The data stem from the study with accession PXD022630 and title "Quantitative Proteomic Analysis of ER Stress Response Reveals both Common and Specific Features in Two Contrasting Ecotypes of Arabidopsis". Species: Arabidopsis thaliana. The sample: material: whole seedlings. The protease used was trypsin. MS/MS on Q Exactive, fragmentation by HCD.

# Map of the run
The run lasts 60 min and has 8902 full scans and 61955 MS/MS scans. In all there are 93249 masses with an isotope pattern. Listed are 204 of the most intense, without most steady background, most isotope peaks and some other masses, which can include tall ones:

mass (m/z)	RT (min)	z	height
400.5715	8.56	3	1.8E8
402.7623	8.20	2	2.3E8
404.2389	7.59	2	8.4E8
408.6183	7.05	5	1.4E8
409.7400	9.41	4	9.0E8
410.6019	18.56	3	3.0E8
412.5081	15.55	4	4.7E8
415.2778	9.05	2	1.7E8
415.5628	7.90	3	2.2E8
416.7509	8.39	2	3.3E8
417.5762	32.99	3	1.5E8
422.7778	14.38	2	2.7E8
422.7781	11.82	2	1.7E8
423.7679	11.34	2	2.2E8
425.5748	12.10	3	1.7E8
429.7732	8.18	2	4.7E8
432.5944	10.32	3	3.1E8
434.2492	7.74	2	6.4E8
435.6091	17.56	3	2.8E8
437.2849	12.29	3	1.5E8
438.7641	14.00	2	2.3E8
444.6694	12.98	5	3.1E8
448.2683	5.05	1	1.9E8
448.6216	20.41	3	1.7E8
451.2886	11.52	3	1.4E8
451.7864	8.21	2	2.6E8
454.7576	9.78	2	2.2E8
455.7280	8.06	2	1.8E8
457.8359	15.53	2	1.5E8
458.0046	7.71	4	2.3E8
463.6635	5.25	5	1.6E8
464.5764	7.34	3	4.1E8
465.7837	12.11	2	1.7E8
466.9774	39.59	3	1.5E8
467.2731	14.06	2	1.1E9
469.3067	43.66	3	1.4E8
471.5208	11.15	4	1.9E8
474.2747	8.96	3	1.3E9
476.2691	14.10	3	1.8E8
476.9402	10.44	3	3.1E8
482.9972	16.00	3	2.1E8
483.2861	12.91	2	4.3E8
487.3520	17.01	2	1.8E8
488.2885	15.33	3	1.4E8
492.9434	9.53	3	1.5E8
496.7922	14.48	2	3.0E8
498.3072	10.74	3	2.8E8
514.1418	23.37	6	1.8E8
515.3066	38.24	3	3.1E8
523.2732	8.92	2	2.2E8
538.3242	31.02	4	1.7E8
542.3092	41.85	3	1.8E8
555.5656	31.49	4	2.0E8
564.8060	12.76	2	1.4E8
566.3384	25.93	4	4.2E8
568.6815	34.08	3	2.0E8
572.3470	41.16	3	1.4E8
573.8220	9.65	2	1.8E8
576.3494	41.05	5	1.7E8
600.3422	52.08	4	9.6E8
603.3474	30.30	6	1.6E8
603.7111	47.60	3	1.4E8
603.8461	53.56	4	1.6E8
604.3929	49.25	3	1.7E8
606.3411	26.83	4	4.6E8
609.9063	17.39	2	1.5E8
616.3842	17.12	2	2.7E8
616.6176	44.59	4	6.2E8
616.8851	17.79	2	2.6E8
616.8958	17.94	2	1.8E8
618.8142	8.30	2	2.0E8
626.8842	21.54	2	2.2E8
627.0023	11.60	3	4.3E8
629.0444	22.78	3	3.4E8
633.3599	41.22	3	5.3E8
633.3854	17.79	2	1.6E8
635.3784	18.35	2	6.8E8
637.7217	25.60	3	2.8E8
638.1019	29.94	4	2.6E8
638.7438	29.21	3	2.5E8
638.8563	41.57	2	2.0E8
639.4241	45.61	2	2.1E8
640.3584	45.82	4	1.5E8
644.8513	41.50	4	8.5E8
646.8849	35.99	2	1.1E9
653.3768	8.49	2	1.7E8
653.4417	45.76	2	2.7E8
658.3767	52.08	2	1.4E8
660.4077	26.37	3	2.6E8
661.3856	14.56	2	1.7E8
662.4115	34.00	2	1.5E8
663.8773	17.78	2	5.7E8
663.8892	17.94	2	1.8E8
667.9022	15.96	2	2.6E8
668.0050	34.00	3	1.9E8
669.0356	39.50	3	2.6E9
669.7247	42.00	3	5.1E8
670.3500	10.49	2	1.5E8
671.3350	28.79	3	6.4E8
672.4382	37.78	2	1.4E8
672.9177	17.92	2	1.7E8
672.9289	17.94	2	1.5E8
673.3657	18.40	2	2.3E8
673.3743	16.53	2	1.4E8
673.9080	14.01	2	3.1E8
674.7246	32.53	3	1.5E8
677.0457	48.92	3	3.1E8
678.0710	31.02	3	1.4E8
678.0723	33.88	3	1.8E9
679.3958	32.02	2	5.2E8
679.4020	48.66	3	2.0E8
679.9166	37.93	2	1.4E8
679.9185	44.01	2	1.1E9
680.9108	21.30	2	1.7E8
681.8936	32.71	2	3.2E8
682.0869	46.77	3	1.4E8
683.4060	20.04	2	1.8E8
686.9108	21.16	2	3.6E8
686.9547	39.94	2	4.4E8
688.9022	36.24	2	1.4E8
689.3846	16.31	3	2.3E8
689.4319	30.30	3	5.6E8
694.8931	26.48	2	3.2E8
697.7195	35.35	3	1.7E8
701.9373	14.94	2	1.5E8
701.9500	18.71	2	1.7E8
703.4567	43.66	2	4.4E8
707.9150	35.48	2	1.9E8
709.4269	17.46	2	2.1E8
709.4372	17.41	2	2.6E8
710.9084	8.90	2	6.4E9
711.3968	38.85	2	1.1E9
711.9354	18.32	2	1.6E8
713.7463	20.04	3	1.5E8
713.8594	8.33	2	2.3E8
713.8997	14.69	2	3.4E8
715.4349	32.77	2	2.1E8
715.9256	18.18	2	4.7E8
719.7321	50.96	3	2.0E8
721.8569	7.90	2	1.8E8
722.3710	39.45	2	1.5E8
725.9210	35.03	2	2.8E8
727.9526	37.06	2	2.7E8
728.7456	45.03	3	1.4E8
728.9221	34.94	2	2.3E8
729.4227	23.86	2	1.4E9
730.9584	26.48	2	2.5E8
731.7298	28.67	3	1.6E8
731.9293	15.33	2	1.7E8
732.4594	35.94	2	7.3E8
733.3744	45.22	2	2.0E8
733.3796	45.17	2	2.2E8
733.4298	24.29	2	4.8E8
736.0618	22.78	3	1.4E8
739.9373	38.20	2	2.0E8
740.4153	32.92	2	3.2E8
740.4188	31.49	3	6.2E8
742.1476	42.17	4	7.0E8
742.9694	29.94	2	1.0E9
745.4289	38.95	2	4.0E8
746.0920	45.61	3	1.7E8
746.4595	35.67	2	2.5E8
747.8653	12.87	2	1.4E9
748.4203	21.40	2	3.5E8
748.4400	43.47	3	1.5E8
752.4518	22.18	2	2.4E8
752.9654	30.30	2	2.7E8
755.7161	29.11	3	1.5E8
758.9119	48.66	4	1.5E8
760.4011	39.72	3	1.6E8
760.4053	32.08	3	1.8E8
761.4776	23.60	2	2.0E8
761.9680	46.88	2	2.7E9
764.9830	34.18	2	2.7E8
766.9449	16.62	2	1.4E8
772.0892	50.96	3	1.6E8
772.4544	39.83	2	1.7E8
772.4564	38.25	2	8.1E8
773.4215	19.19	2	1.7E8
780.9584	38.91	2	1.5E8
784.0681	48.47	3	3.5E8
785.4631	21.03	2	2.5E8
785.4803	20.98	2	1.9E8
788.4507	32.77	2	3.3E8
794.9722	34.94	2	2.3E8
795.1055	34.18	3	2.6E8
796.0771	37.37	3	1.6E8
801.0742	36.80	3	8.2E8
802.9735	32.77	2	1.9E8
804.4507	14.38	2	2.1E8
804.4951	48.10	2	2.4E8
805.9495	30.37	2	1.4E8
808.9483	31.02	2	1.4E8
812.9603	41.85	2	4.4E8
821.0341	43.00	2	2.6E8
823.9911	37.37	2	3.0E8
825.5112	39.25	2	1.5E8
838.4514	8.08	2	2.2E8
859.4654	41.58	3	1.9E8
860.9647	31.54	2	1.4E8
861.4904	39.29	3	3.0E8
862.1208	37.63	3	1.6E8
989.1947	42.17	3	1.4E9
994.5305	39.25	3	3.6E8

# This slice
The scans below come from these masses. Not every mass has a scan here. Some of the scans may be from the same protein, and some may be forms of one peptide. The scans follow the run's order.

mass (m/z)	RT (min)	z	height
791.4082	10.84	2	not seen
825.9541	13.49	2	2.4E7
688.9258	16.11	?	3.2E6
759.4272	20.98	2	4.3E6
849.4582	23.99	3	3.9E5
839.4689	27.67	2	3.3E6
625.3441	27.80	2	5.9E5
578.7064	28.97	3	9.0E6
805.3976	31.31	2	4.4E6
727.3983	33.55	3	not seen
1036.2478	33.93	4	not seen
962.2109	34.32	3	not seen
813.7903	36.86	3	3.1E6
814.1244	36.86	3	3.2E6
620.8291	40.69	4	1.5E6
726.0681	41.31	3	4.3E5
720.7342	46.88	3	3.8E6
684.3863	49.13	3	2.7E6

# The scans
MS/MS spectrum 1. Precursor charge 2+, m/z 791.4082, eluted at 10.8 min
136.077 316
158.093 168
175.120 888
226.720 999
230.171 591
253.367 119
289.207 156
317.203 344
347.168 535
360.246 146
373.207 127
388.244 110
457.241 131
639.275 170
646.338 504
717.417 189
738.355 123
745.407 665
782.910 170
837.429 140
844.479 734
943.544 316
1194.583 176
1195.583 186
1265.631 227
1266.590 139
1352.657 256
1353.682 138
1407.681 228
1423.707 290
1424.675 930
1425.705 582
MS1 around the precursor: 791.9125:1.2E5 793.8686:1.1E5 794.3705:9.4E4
Possible identities:
  [+229.1629]-SASGNVVVYEGDR (0.90)
Source protein: Protein disulfide isomerase-like 1-2 (PDIL1-2, Q9SRG3) (or a close relative)
Assigned peaks: {"immonium Y": 136.077, "y1-17": 158.093, "y1": 175.120, "intact tag": 230.171, "a1": 289.207, "b1": 317.203, "y3": 347.168, "a2": 360.246, "b2": 388.244, "y5": 639.275, "b5": 646.338, "a6": 717.417, "y6": 738.355, "b6": 745.407, "b7": 844.479, "b8": 943.544, "y11": 1194.583, "y11 isotope": 1195.583, "y12": 1265.631}

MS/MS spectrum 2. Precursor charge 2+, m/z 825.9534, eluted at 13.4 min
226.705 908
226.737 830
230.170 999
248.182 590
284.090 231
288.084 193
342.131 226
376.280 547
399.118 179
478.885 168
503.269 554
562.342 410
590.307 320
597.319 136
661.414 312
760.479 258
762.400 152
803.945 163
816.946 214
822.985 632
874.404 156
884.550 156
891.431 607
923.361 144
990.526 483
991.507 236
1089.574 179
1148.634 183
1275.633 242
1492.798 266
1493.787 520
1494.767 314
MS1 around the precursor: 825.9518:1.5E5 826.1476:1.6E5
Possible identities:
  [+229.1629]-SADSATEVVGEK[+229.1629] (0.90)
Source protein: Protein disulfide isomerase-like 1-2 (PDIL1-2, Q9SRG3)
Assigned peaks: {"intact tag": 230.170, "y1": 376.280, "b3": 503.269, "y3": 562.342, "b4": 590.307, "y4": 661.414, "y5": 760.479, "b6": 762.400, "precursor-18^2+": 816.946, "b7": 891.431, "b9": 1089.574, "y9": 1148.634, "b11": 1275.633}

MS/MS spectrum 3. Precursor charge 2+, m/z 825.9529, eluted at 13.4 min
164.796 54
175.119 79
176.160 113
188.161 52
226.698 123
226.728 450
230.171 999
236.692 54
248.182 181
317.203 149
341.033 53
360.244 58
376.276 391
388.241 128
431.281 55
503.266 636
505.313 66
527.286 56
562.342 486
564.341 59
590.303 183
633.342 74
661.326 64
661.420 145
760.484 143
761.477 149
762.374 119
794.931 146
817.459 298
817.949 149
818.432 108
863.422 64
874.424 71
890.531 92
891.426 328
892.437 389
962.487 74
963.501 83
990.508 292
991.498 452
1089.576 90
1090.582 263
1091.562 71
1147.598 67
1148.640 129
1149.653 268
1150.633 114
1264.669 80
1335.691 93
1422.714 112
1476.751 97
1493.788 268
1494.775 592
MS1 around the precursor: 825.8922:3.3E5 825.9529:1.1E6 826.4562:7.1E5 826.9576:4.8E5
The same precursor as scan 2 and at about the same time. Recurring here: scan 2's b4, b7, b9, y1, y3, y4, y5 and y9.
Possible identities:
  [+229.1629]-SADSATEVVGEK[+229.1629] (0.90)
Source protein: Protein disulfide isomerase-like 1-2 (PDIL1-2, Q9SRG3)
Assigned peaks: {"intact tag": 230.171, "b1": 317.203, "a2": 360.244, "y1": 376.276, "b2": 388.241, "b3": 503.266, "y2": 505.313, "y3": 562.342, "b4": 590.303, "a5": 633.342, "b5": 661.326, "y4": 661.420, "y5": 760.484, "b6": 762.374, "precursor-17^2+": 817.459, "precursor-17^2+ isotope": 817.949, "a7": 863.422, "b7": 891.426, "b8": 990.508, "b9": 1089.576, "y9": 1148.640}

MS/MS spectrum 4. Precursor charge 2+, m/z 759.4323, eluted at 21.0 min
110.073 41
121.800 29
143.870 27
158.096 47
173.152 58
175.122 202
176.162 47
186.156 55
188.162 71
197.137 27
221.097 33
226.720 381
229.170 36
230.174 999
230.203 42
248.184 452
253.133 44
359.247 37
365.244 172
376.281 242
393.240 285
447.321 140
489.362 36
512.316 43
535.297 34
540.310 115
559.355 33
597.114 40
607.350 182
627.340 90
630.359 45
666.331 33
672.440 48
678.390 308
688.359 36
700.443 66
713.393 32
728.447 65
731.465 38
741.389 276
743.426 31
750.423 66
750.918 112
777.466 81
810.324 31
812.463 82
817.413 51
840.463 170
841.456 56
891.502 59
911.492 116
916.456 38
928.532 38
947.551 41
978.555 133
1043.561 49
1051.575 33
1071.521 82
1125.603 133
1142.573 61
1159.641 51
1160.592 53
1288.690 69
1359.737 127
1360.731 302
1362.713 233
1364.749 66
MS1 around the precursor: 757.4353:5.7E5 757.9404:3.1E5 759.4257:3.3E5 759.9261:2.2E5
Possible identities:
  [+229.1629]-YFSNVAC[+57.0215]AK[+229.1629] (0.99)
Source protein: 3-hydroxyisobutyryl-CoA hydrolase-like protein 3, mitochondrial (At4g13360, Q9T0K7)
Assigned peaks: {"intact tag": 230.174, "y1-17": 359.247, "a1": 365.244, "y1": 376.281, "b1": 393.240, "y2": 447.321, "a2": 512.316, "b2": 540.310, "y3": 607.350, "b3": 627.340, "y4": 678.390, "a4": 713.393, "b4": 741.389, "precursor-18^2+": 750.423, "precursor-17^2+": 750.918, "y5": 777.466, "a5": 812.463, "b5": 840.463, "b5 isotope": 841.456, "y6": 891.502, "b6": 911.492, "y7": 978.555, "b7": 1071.521, "y8": 1125.603, "b8": 1142.573}

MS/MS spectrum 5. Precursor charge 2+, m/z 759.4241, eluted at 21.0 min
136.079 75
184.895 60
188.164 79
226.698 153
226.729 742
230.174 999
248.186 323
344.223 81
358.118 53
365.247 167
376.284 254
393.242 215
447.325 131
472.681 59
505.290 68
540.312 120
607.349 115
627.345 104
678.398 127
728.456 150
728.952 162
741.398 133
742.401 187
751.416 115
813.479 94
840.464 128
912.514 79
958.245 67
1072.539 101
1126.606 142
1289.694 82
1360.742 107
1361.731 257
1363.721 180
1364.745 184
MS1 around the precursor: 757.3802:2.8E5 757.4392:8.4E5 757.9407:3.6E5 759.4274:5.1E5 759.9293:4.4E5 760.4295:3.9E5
Same precursor as scan 4 and at about the same time. Shared peaks include that scan's b2, b3, b4, b5, y1, y2, y3 and y4.
Possible identities:
  [+229.1629]-YFSNVAC[+57.0215]AK[+229.1629] (0.99)
Source protein: 3-hydroxyisobutyryl-CoA hydrolase-like protein 3, mitochondrial (At4g13360, Q9T0K7)
Assigned peaks: {"immonium Y": 136.079, "intact tag": 230.174, "a1": 365.247, "y1": 376.284, "b1": 393.242, "y2": 447.325, "b2": 540.312, "y3": 607.349, "b3": 627.345, "y4": 678.398, "b4": 741.398, "b5": 840.464}

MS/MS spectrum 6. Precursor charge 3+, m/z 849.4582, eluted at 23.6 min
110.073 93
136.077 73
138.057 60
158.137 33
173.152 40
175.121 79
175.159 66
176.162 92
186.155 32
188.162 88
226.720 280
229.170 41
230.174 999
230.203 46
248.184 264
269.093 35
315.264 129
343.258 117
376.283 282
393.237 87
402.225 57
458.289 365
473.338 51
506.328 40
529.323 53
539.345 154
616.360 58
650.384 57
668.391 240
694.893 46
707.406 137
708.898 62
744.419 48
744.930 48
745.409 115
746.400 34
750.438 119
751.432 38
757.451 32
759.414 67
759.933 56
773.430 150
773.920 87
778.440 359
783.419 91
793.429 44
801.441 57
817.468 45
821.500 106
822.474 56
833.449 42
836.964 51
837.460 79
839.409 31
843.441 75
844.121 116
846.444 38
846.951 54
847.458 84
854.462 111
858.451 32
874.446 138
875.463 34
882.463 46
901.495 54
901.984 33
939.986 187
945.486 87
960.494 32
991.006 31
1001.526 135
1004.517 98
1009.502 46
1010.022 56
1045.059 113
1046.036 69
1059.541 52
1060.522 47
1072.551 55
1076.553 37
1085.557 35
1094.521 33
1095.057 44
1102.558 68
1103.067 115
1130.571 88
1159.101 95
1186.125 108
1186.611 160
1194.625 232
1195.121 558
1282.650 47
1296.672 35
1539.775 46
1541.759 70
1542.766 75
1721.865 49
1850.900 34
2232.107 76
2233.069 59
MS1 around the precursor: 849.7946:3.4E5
Possible identities:
  [+229.1629]-IDASEEANK[+229.1629]EFAN[+0.9840]EYK[+229.1629] (0.99)
Source protein: Protein disulfide isomerase-like 1-2 (PDIL1-2, Q9SRG3)
Assigned peaks: {"immonium Y": 136.077, "intact tag": 230.174, "a1": 315.264, "b1": 343.258, "y1": 376.283, "b2": 458.289, "b3": 529.323, "y2": 539.345, "b4": 616.360, "y3-18": 650.384, "y3": 668.391, "b9^2+": 708.898, "y8^2+": 744.419, "y8^2+ isotope": 744.930, "b5": 745.409, "b5 isotope": 746.400, "b10^2+": 773.430, "b10^2+ isotope": 773.920, "y4": 783.419, "y9^2+": 801.441, "y10^2+": 836.964, "y10^2+ isotope": 837.460, "precursor-18^3+": 843.441, "a6": 846.444, "b11^2+": 846.951, "b11^2+ isotope": 847.458, "y5": 854.462, "b6": 874.446, "b6 isotope": 875.463, "b12^2+": 882.463, "y11^2+": 901.495, "y11^2+ isotope": 901.984, "b13^2+": 939.986, "b7": 945.486, "y6": 1001.526, "b14^2+": 1004.517, "y14^2+": 1045.059, "b8": 1059.541, "y15^2+": 1102.558, "y15^2+ isotope": 1103.067, "y7": 1130.571}

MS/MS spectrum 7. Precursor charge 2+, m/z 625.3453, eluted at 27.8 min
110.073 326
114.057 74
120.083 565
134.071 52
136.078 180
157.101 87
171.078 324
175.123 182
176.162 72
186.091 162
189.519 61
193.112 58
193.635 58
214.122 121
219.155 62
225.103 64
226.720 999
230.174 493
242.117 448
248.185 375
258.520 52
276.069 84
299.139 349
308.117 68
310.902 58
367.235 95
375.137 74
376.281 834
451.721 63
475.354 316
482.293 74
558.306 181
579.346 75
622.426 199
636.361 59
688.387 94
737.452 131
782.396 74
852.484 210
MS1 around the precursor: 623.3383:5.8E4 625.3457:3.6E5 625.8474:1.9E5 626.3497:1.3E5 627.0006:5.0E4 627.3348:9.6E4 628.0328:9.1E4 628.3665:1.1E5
Possible identities:
  [+42.0106]-AGAGVDDFVK[+229.1629] (0.99)
Source protein: 3-hydroxyisobutyryl-CoA hydrolase-like protein 3, mitochondrial (At4g13360, Q9T0K7)
Assigned peaks: {"b1": 114.057, "immonium F": 120.083, "int(GV)": 157.101, "b2": 171.078, "int(GAG)": 186.091, "a3": 214.122, "intact tag": 230.174, "b3": 242.117, "b4": 299.139, "y1": 376.281, "y2": 475.354, "y3": 622.426, "y4": 737.452, "y5": 852.484}

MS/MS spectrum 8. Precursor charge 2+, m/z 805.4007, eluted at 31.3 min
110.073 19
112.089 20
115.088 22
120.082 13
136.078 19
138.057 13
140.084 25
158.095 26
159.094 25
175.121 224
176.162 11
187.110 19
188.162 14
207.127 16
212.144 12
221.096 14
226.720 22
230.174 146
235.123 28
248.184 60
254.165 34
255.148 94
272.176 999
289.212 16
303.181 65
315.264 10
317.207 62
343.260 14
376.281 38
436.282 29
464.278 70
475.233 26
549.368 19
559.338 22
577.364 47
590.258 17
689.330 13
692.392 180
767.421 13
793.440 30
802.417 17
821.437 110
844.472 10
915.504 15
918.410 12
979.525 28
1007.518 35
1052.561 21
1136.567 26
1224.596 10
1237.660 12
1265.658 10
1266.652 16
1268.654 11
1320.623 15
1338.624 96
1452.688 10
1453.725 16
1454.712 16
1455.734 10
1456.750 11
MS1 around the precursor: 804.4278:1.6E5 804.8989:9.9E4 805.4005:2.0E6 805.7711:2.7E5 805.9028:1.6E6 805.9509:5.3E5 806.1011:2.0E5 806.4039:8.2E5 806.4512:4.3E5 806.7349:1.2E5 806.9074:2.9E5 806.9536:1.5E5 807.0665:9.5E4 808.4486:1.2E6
Possible identities:
  [+229.1629]-SFLDEWESDPR (0.99)
Source protein: 3-hydroxyisobutyryl-CoA hydrolase-like protein 3, mitochondrial (At4g13360, Q9T0K7)
Assigned peaks: {"immonium R-17": 112.089, "immonium F": 120.082, "y1-17": 158.095, "immonium W": 159.094, "y1": 175.121, "intact tag": 230.174, "y2-18": 254.165, "y2-17": 255.148, "y2": 272.176, "a1": 289.212, "b1": 317.207, "a2": 436.282, "b2": 464.278, "a3": 549.368, "b3": 577.364, "b4": 692.392, "a5": 793.440, "b5": 821.437, "y7": 918.410, "a6": 979.525, "b6": 1007.518, "b7": 1136.567, "b9-18": 1320.623, "b9": 1338.624}

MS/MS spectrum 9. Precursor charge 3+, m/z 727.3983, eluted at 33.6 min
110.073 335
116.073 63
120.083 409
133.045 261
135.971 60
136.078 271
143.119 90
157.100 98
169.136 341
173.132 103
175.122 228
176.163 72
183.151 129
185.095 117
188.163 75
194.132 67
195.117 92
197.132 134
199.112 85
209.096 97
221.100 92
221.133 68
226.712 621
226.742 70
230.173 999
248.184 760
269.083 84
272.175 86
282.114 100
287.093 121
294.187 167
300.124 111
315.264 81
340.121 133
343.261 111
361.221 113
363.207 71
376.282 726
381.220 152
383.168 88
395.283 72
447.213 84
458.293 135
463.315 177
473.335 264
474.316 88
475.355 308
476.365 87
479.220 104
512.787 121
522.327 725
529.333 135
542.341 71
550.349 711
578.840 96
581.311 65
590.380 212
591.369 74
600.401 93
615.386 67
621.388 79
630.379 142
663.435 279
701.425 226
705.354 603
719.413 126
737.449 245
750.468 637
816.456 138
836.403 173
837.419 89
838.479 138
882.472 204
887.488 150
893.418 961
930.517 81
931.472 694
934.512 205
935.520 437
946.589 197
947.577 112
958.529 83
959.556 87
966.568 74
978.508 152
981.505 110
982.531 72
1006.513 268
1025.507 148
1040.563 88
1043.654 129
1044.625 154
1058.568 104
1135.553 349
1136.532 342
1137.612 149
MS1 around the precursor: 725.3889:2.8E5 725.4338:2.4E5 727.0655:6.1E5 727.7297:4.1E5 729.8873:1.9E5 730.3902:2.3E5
Possible identities:
  [+229.1629]-LDATANDIPSDTFDVK[+229.1629] (0.99)
Source protein: Protein disulfide isomerase-like 1-2 (PDIL1-2, Q9SRG3)
Assigned peaks: {"immonium F": 120.083, "intact tag": 230.173, "a1": 315.264, "b1": 343.261, "y1": 376.282, "b2": 458.293, "y2": 475.355, "y2 isotope": 476.365, "b3": 529.333, "y3": 590.380, "b4": 630.379, "b5": 701.425, "y4": 737.449, "y5": 838.479, "b7": 930.517, "y6-18": 935.520, "y7": 1040.563, "y8": 1137.612}
Another precursor seems to contribute: [+229.1629]-MTQDMGIEPPVSISSK[+229.1629] [z=3] - y2 463.315, y3 550.349, y4 663.435, b4 705.354, y5 750.468, b5 836.403, b6 893.418, y7 946.589, b7 1006.513, y8 1043.654, b8 1135.553

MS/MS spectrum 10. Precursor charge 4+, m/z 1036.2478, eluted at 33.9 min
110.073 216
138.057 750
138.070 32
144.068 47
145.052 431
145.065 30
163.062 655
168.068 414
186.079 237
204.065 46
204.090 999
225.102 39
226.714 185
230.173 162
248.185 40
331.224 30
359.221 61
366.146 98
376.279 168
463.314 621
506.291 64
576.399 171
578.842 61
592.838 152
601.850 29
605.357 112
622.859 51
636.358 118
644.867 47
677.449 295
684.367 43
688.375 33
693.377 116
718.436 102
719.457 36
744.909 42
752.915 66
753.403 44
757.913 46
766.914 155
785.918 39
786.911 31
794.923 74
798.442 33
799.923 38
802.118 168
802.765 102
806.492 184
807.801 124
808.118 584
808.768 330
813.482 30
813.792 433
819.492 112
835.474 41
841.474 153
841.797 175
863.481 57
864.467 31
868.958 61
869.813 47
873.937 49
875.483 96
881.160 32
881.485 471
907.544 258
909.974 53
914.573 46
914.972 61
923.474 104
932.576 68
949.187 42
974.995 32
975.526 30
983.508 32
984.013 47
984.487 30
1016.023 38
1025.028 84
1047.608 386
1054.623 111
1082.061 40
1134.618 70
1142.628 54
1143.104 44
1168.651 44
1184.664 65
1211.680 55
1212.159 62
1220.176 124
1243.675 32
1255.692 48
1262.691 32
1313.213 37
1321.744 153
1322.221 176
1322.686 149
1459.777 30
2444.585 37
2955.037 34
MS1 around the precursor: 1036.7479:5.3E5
Possible identities:
  [+229.1629]-EFVLTLDHSNFTETISK[+229.1629] carrying about 1703 Da of N-glycan of unsettled composition (0.90)
Source protein: Protein disulfide isomerase-like 1-2 (PDIL1-2, Q9SRG3)
Assigned peaks: {"immonium H": 110.073, "HexNAc fragment oxonium": 138.057, "HexNAc fragment oxonium": 144.068, "HexNAc-2H2O oxonium": 168.068, "HexNAc-H2O oxonium": 186.079, "HexNAc oxonium": 204.090, "int(HS)": 225.102, "intact tag": 230.173, "a1": 331.224, "b1": 359.221, "HexHexNAc oxonium": 366.146, "y1": 376.279, "y2": 463.314, "b2": 506.291, "y3": 576.399, "b8^2+": 592.838, "b3": 605.357, "b9^2+": 636.358, "y4": 677.449, "b10-18^2+": 684.367, "y10-17^2+": 688.375, "b10^2+": 693.377, "b4": 718.436, "b11-18^2+": 757.913, "b11^2+": 766.914, "y5": 806.492, "Y0^3+": 813.792, "b5": 819.492, "Y1^3+": 881.485, "y6": 907.544, "b6-18": 914.573, "b14-18^2+": 923.474, "b6": 932.576, "Y2^3+": 949.187, "b7": 1047.608, "y7": 1054.623, "y8": 1168.651, "b8": 1184.664, "Y0^2+": 1220.176, "y9": 1255.692}

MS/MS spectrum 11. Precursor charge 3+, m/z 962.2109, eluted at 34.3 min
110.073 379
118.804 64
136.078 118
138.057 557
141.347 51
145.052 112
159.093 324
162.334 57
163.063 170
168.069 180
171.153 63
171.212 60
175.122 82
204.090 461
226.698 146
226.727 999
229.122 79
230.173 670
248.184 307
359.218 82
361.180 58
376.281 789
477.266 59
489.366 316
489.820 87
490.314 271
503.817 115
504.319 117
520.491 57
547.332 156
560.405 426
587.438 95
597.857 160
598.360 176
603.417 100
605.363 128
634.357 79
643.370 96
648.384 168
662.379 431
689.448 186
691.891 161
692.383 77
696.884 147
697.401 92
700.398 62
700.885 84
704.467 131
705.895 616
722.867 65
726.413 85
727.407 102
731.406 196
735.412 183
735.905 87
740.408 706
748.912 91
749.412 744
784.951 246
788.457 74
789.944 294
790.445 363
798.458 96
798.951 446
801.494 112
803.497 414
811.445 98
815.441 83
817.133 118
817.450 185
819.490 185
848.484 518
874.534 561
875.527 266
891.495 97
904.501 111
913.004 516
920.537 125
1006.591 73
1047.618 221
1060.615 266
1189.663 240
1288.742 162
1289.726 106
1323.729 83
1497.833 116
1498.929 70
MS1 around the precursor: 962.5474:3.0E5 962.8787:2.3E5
Possible identities:
  [+229.1629]-K[+229.1629]YQQSTESSVVEWANEALK[+229.1629] (0.99)
Source protein: 3-hydroxyisobutyryl-CoA hydrolase-like protein 3, mitochondrial (At4g13360, Q9T0K7)
Assigned peaks: {"immonium Y": 136.078, "immonium W": 159.093, "int(VE)": 229.122, "intact tag": 230.173, "y1": 376.281, "y2": 489.366, "b4^2+": 503.817, "b4^2+ isotope": 504.319, "b5^2+": 547.332, "y3": 560.405, "b1": 587.438, "b6^2+": 597.857, "b6^2+ isotope": 598.360, "b7^2+": 662.379, "y4": 689.448, "b8-18^2+": 696.884, "b8^2+": 705.895, "b9-18^2+": 740.408, "b9^2+": 749.412, "b10-18^2+": 789.944, "b10-18^2+ isotope": 790.445, "b10^2+": 798.951, "y5": 803.497, "b11^2+": 848.484, "y6": 874.534, "y6 isotope": 875.527, "b12-17^2+": 904.501, "b12^2+": 913.004, "y7": 1060.615, "y8": 1189.663, "y9": 1288.742, "y9 isotope": 1289.726, "b9": 1497.833}

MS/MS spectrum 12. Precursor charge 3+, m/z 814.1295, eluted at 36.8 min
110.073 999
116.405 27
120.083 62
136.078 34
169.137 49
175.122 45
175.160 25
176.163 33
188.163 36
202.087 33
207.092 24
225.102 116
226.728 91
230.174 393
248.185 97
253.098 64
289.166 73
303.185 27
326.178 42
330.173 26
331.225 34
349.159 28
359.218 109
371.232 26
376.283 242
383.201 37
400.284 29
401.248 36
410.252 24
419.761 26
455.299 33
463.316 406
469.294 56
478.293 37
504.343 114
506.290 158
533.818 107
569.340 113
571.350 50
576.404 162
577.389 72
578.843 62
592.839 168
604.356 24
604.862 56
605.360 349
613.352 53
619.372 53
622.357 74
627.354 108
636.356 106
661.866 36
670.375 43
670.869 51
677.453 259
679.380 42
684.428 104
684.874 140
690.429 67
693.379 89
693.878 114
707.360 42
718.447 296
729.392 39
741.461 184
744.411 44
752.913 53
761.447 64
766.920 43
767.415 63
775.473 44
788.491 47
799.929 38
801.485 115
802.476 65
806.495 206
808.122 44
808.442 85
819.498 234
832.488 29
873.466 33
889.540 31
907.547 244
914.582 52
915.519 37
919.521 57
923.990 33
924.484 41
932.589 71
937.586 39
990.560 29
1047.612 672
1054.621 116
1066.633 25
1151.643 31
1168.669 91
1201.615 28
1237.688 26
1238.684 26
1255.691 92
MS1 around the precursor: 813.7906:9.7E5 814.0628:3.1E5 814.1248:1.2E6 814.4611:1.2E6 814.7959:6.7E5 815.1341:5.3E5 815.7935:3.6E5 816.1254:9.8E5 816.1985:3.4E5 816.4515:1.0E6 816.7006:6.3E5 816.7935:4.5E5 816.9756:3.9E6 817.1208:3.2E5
Possible identities:
  [+229.1629]-EFVLTLDHSNFTETISK[+229.1629] as its M+1 isotope (0.99)
Source protein: Protein disulfide isomerase-like 1-2 (PDIL1-2, Q9SRG3)
Assigned peaks: {"immonium H": 110.073, "immonium F": 120.083, "int(SN)": 202.087, "int(HS-18)": 207.092, "int(HS)": 225.102, "intact tag": 230.174, "int(DH)": 253.098, "int(TLD)": 330.173, "a1": 331.225, "int(SNF)": 349.159, "b1": 359.218, "y1": 376.283, "y2": 463.316, "a2": 478.293, "b2": 506.290, "y3": 576.404, "b8^2+": 592.839, "b3": 605.360, "b9-18^2+": 627.354, "b9^2+": 636.356, "y4": 677.453, "b10-17^2+": 684.874, "b10^2+": 693.379, "b10^2+ isotope": 693.878, "b4": 718.447, "b11^2+": 766.920, "b11^2+ isotope": 767.415, "y5-18": 788.491, "b5-18": 801.485, "b5-18 isotope": 802.476, "y5": 806.495, "precursor-17^3+": 808.122, "b12-18^2+": 808.442, "b5": 819.498, "y6-18": 889.540, "y6": 907.547, "b6": 932.589, "b7": 1047.612, "y7": 1054.621, "y8-17": 1151.643, "y8": 1168.669, "y9-18": 1237.688, "y9-18 isotope": 1238.684, "y9": 1255.691}

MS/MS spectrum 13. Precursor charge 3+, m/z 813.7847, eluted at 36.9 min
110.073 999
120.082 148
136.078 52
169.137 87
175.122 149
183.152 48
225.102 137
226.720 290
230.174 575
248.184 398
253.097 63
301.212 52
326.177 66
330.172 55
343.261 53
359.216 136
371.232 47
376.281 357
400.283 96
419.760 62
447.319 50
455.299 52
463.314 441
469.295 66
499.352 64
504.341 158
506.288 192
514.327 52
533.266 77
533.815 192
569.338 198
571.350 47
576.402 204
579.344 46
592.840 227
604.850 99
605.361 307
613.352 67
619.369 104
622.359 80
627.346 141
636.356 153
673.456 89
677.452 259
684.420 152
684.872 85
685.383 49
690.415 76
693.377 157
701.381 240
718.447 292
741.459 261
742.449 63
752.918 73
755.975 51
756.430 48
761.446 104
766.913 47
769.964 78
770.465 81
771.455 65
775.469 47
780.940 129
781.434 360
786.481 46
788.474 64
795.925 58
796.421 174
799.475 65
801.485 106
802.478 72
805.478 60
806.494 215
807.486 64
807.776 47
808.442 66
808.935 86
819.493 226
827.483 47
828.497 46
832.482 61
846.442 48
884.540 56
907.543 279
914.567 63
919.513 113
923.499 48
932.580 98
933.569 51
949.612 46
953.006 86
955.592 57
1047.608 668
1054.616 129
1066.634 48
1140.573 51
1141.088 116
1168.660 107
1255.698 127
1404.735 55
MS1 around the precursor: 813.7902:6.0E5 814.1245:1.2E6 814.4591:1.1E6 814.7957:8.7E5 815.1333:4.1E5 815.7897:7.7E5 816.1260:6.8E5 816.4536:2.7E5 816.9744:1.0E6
Possible identities:
  [+229.1629]-EFVLTLDHSNFTETISK[+229.1629] (0.99)
Source protein: Protein disulfide isomerase-like 1-2 (PDIL1-2, Q9SRG3)
Assigned peaks: {"immonium H": 110.073, "immonium F": 120.082, "int(HS)": 225.102, "intact tag": 230.174, "int(DH)": 253.097, "int(TLD)": 330.172, "b1": 359.216, "y1": 376.281, "y2": 463.314, "b2": 506.288, "y3": 576.402, "b8^2+": 592.840, "b3": 605.361, "b9-18^2+": 627.346, "b9^2+": 636.356, "y4": 677.452, "b10^2+": 693.377, "b4": 718.447, "b11^2+": 766.913, "b5-18": 801.485, "b5-18 isotope": 802.478, "y5": 806.494, "y5 isotope": 807.486, "b5": 819.493, "y6": 907.543, "b6-18": 914.567, "b6": 932.580, "b6 isotope": 933.569, "b7": 1047.608, "y7": 1054.616, "y8": 1168.660, "y9": 1255.698}

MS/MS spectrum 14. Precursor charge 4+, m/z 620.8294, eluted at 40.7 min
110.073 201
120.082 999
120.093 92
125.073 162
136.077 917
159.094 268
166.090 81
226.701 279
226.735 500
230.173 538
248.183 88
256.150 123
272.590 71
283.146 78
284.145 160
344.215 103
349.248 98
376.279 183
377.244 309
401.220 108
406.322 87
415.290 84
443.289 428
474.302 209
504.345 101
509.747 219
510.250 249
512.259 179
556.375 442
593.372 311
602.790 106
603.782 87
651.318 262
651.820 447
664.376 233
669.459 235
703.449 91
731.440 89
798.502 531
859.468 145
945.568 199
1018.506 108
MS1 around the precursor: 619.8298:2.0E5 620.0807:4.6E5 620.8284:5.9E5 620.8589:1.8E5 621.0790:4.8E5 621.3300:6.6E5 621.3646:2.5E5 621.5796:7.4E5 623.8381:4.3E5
Possible identities:
  [+229.1629]-NVLLEFYAPWC[+57.0215]GHC[+57.0215]QK[+229.1629] (0.50)
  [+229.1629]-NVLIEFYAPWC[+57.0215]GHC[+57.0215]QK[+229.1629] (0.50)
The I/L forms fit the peaks equally well.
Source protein: Protein disulfide isomerase-like 1-2 (PDIL1-2, Q9SRG3) (or a close relative)
Assigned peaks (top candidate): {"immonium H": 110.073, "immonium F": 120.082, "immonium Y": 136.077, "immonium W": 159.094, "intact tag": 230.173, "int(PW-28)": 256.150, "int(PW)": 284.145, "b1": 344.215, "y1": 376.279, "y4^2+": 401.220, "a2": 415.290, "b2": 443.289, "y2": 504.345, "y6^2+": 509.747, "y6^2+ isotope": 510.250, "b3": 556.375, "y7^2+": 602.790, "y8^2+": 651.318, "y3": 664.376, "b4": 669.459, "b5": 798.502, "b6": 945.568, "y6": 1018.506}

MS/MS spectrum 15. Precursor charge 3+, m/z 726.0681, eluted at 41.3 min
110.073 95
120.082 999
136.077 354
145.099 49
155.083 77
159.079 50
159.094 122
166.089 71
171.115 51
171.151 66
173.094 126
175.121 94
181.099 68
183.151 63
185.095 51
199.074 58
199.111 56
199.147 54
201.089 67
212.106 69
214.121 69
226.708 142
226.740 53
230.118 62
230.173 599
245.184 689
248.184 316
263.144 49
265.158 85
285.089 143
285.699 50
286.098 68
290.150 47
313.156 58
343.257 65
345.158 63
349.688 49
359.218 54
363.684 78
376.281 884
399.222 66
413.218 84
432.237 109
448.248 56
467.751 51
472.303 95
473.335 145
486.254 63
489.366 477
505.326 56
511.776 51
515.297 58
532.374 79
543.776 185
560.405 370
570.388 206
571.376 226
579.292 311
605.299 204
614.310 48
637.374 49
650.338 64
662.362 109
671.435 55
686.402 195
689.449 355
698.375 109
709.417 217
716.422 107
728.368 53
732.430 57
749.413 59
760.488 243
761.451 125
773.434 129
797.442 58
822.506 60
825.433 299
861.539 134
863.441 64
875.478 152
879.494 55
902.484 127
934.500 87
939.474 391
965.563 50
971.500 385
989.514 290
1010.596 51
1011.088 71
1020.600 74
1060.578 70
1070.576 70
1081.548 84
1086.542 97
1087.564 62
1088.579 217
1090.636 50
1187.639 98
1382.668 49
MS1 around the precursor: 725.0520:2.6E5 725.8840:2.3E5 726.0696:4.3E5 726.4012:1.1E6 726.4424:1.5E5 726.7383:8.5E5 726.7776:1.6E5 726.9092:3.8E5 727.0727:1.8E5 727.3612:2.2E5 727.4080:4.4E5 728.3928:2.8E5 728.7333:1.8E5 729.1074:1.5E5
Possible identities:
  [+229.1629]-AM[+15.9949]MFVNFTGATAEALK[+229.1629] (0.65)
  [+229.1629]-AMM[+15.9949]FVNFTGATAEALK[+229.1629] (0.30)
Positional isomers that this scan does not fully resolve.
Source protein: Protein disulfide isomerase-like 1-2 (PDIL1-2, Q9SRG3)
Assigned peaks (top candidate): {"immonium F": 120.082, "int(TGA-18)": 212.106, "int(TGA)": 230.118, "intact tag": 230.173, "y2^2+": 245.184, "y1": 376.281, "b2": 448.248, "y2": 489.366, "b3-64": 515.297, "y3": 560.405, "b3": 579.292, "b4-64": 662.362, "y4-18": 671.435, "y4": 689.449, "y5": 760.488, "a5": 797.442, "b5": 825.433, "y6": 861.539, "b6-64": 875.478, "b6": 939.474, "b7": 1086.542, "y9": 1090.636}

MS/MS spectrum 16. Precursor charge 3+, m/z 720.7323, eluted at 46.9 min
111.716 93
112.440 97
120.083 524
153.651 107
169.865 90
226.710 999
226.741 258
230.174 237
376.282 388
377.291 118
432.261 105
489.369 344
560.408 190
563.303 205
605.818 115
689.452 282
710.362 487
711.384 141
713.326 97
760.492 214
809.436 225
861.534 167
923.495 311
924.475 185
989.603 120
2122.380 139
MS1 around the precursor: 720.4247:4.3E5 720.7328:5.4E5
Possible identities:
  [+229.1629]-AMMFVNFTGATAEALK[+229.1629] (0.99)
Source protein: Protein disulfide isomerase-like 1-2 (PDIL1-2, Q9SRG3)
Assigned peaks: {"immonium F": 120.083, "intact tag": 230.174, "y1": 376.282, "y1 isotope": 377.291, "b2": 432.261, "y2": 489.369, "y3": 560.408, "b3": 563.303, "y4": 689.452, "b4": 710.362, "y5": 760.492, "b5": 809.436, "y6": 861.534, "b6": 923.495, "y8": 989.603}

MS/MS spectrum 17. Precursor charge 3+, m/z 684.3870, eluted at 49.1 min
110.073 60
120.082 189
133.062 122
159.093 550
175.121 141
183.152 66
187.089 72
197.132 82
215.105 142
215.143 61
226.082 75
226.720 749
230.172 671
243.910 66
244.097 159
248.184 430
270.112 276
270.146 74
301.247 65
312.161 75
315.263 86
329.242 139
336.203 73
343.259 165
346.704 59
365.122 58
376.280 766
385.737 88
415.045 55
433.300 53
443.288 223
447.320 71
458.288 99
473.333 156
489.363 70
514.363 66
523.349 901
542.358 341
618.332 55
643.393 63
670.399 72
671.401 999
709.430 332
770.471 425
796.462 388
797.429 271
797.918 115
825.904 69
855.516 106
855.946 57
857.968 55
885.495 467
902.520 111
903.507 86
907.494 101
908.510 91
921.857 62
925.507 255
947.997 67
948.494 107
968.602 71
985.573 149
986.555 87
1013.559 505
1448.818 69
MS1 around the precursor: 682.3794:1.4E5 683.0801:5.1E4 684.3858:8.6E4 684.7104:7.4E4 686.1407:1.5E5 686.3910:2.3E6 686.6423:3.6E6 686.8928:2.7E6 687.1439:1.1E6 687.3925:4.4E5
Possible identities:
  [+229.1629]-VNVEVDQIESWFK[+229.1629] (0.99)
Source protein: Protein disulfide isomerase-like 1-2 (PDIL1-2, Q9SRG3)
Assigned peaks: {"immonium F": 120.082, "immonium W": 159.093, "int(VD)": 215.105, "intact tag": 230.172, "int(DQ)": 244.097, "a1": 301.247, "b1": 329.242, "y3-17^2+": 346.704, "y1": 376.280, "b2": 443.288, "a3": 514.363, "y2": 523.349, "b3": 542.358, "b4": 671.401, "y3": 709.430, "b5": 770.471, "y4": 796.462, "b6": 885.495, "y5-18": 907.494, "y5-18 isotope": 908.510, "y5": 925.507, "a7": 985.573, "b7": 1013.559}

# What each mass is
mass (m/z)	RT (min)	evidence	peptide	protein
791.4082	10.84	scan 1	[+229.1629]-SASGNVVVYEGDR	PDIL1-2 (or a close relative)
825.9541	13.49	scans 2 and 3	[+229.1629]-SADSATEVVGEK[+229.1629]	PDIL1-2
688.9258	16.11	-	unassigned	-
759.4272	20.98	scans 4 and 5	[+229.1629]-YFSNVAC[+57.0215]AK[+229.1629]	At4g13360
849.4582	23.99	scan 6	[+229.1629]-IDASEEANK[+229.1629]EFAN[+0.9840]EYK[+229.1629]	PDIL1-2
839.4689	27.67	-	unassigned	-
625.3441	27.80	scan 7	[+42.0106]-AGAGVDDFVK[+229.1629]	At4g13360
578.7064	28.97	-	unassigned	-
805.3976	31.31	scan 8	[+229.1629]-SFLDEWESDPR	At4g13360
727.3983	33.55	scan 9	[+229.1629]-LDATANDIPSDTFDVK[+229.1629]	PDIL1-2
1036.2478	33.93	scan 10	[+229.1629]-EFVLTLDHSNFTETISK[+229.1629] plus an N-glycan near 1703 Da; its composition is open	PDIL1-2
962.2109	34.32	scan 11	[+229.1629]-K[+229.1629]YQQSTESSVVEWANEALK[+229.1629]	At4g13360
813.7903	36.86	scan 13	[+229.1629]-EFVLTLDHSNFTETISK[+229.1629]	PDIL1-2
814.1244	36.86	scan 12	[+229.1629]-EFVLTLDHSNFTETISK[+229.1629] as its M+1 isotope	PDIL1-2
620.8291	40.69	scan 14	[+229.1629]-NVLLEFYAPWC[+57.0215]GHC[+57.0215]QK[+229.1629] (I or L uncertain)	PDIL1-2 (or a close relative)
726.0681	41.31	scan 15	[+229.1629]-AM[+15.9949]MFVNFTGATAEALK[+229.1629] (site uncertain)	PDIL1-2
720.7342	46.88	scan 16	[+229.1629]-AMMFVNFTGATAEALK[+229.1629]	PDIL1-2
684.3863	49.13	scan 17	[+229.1629]-VNVEVDQIESWFK[+229.1629]	PDIL1-2

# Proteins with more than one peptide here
- Scans 1, 2, 3, 6, 9, 10, 12, 13, 14, 15, 16 and 17: 8 peptides of Protein disulfide isomerase-like 1-2 (PDIL1-2, Q9SRG3). These scans cover residues 29-45, 87-102, 148-159, 268-283, 338-350, 392-407, 430-445 and 454-466 of its 508 residues. 2 of the peptides could also come from a close relative.
- Scans 4, 5, 7, 8 and 11: 4 peptides of 3-hydroxyisobutyryl-CoA hydrolase-like protein 3, mitochondrial (At4g13360, Q9T0K7). These scans cover residues 42-51, 83-93, 303-321 and 337-345 of its 421 residues.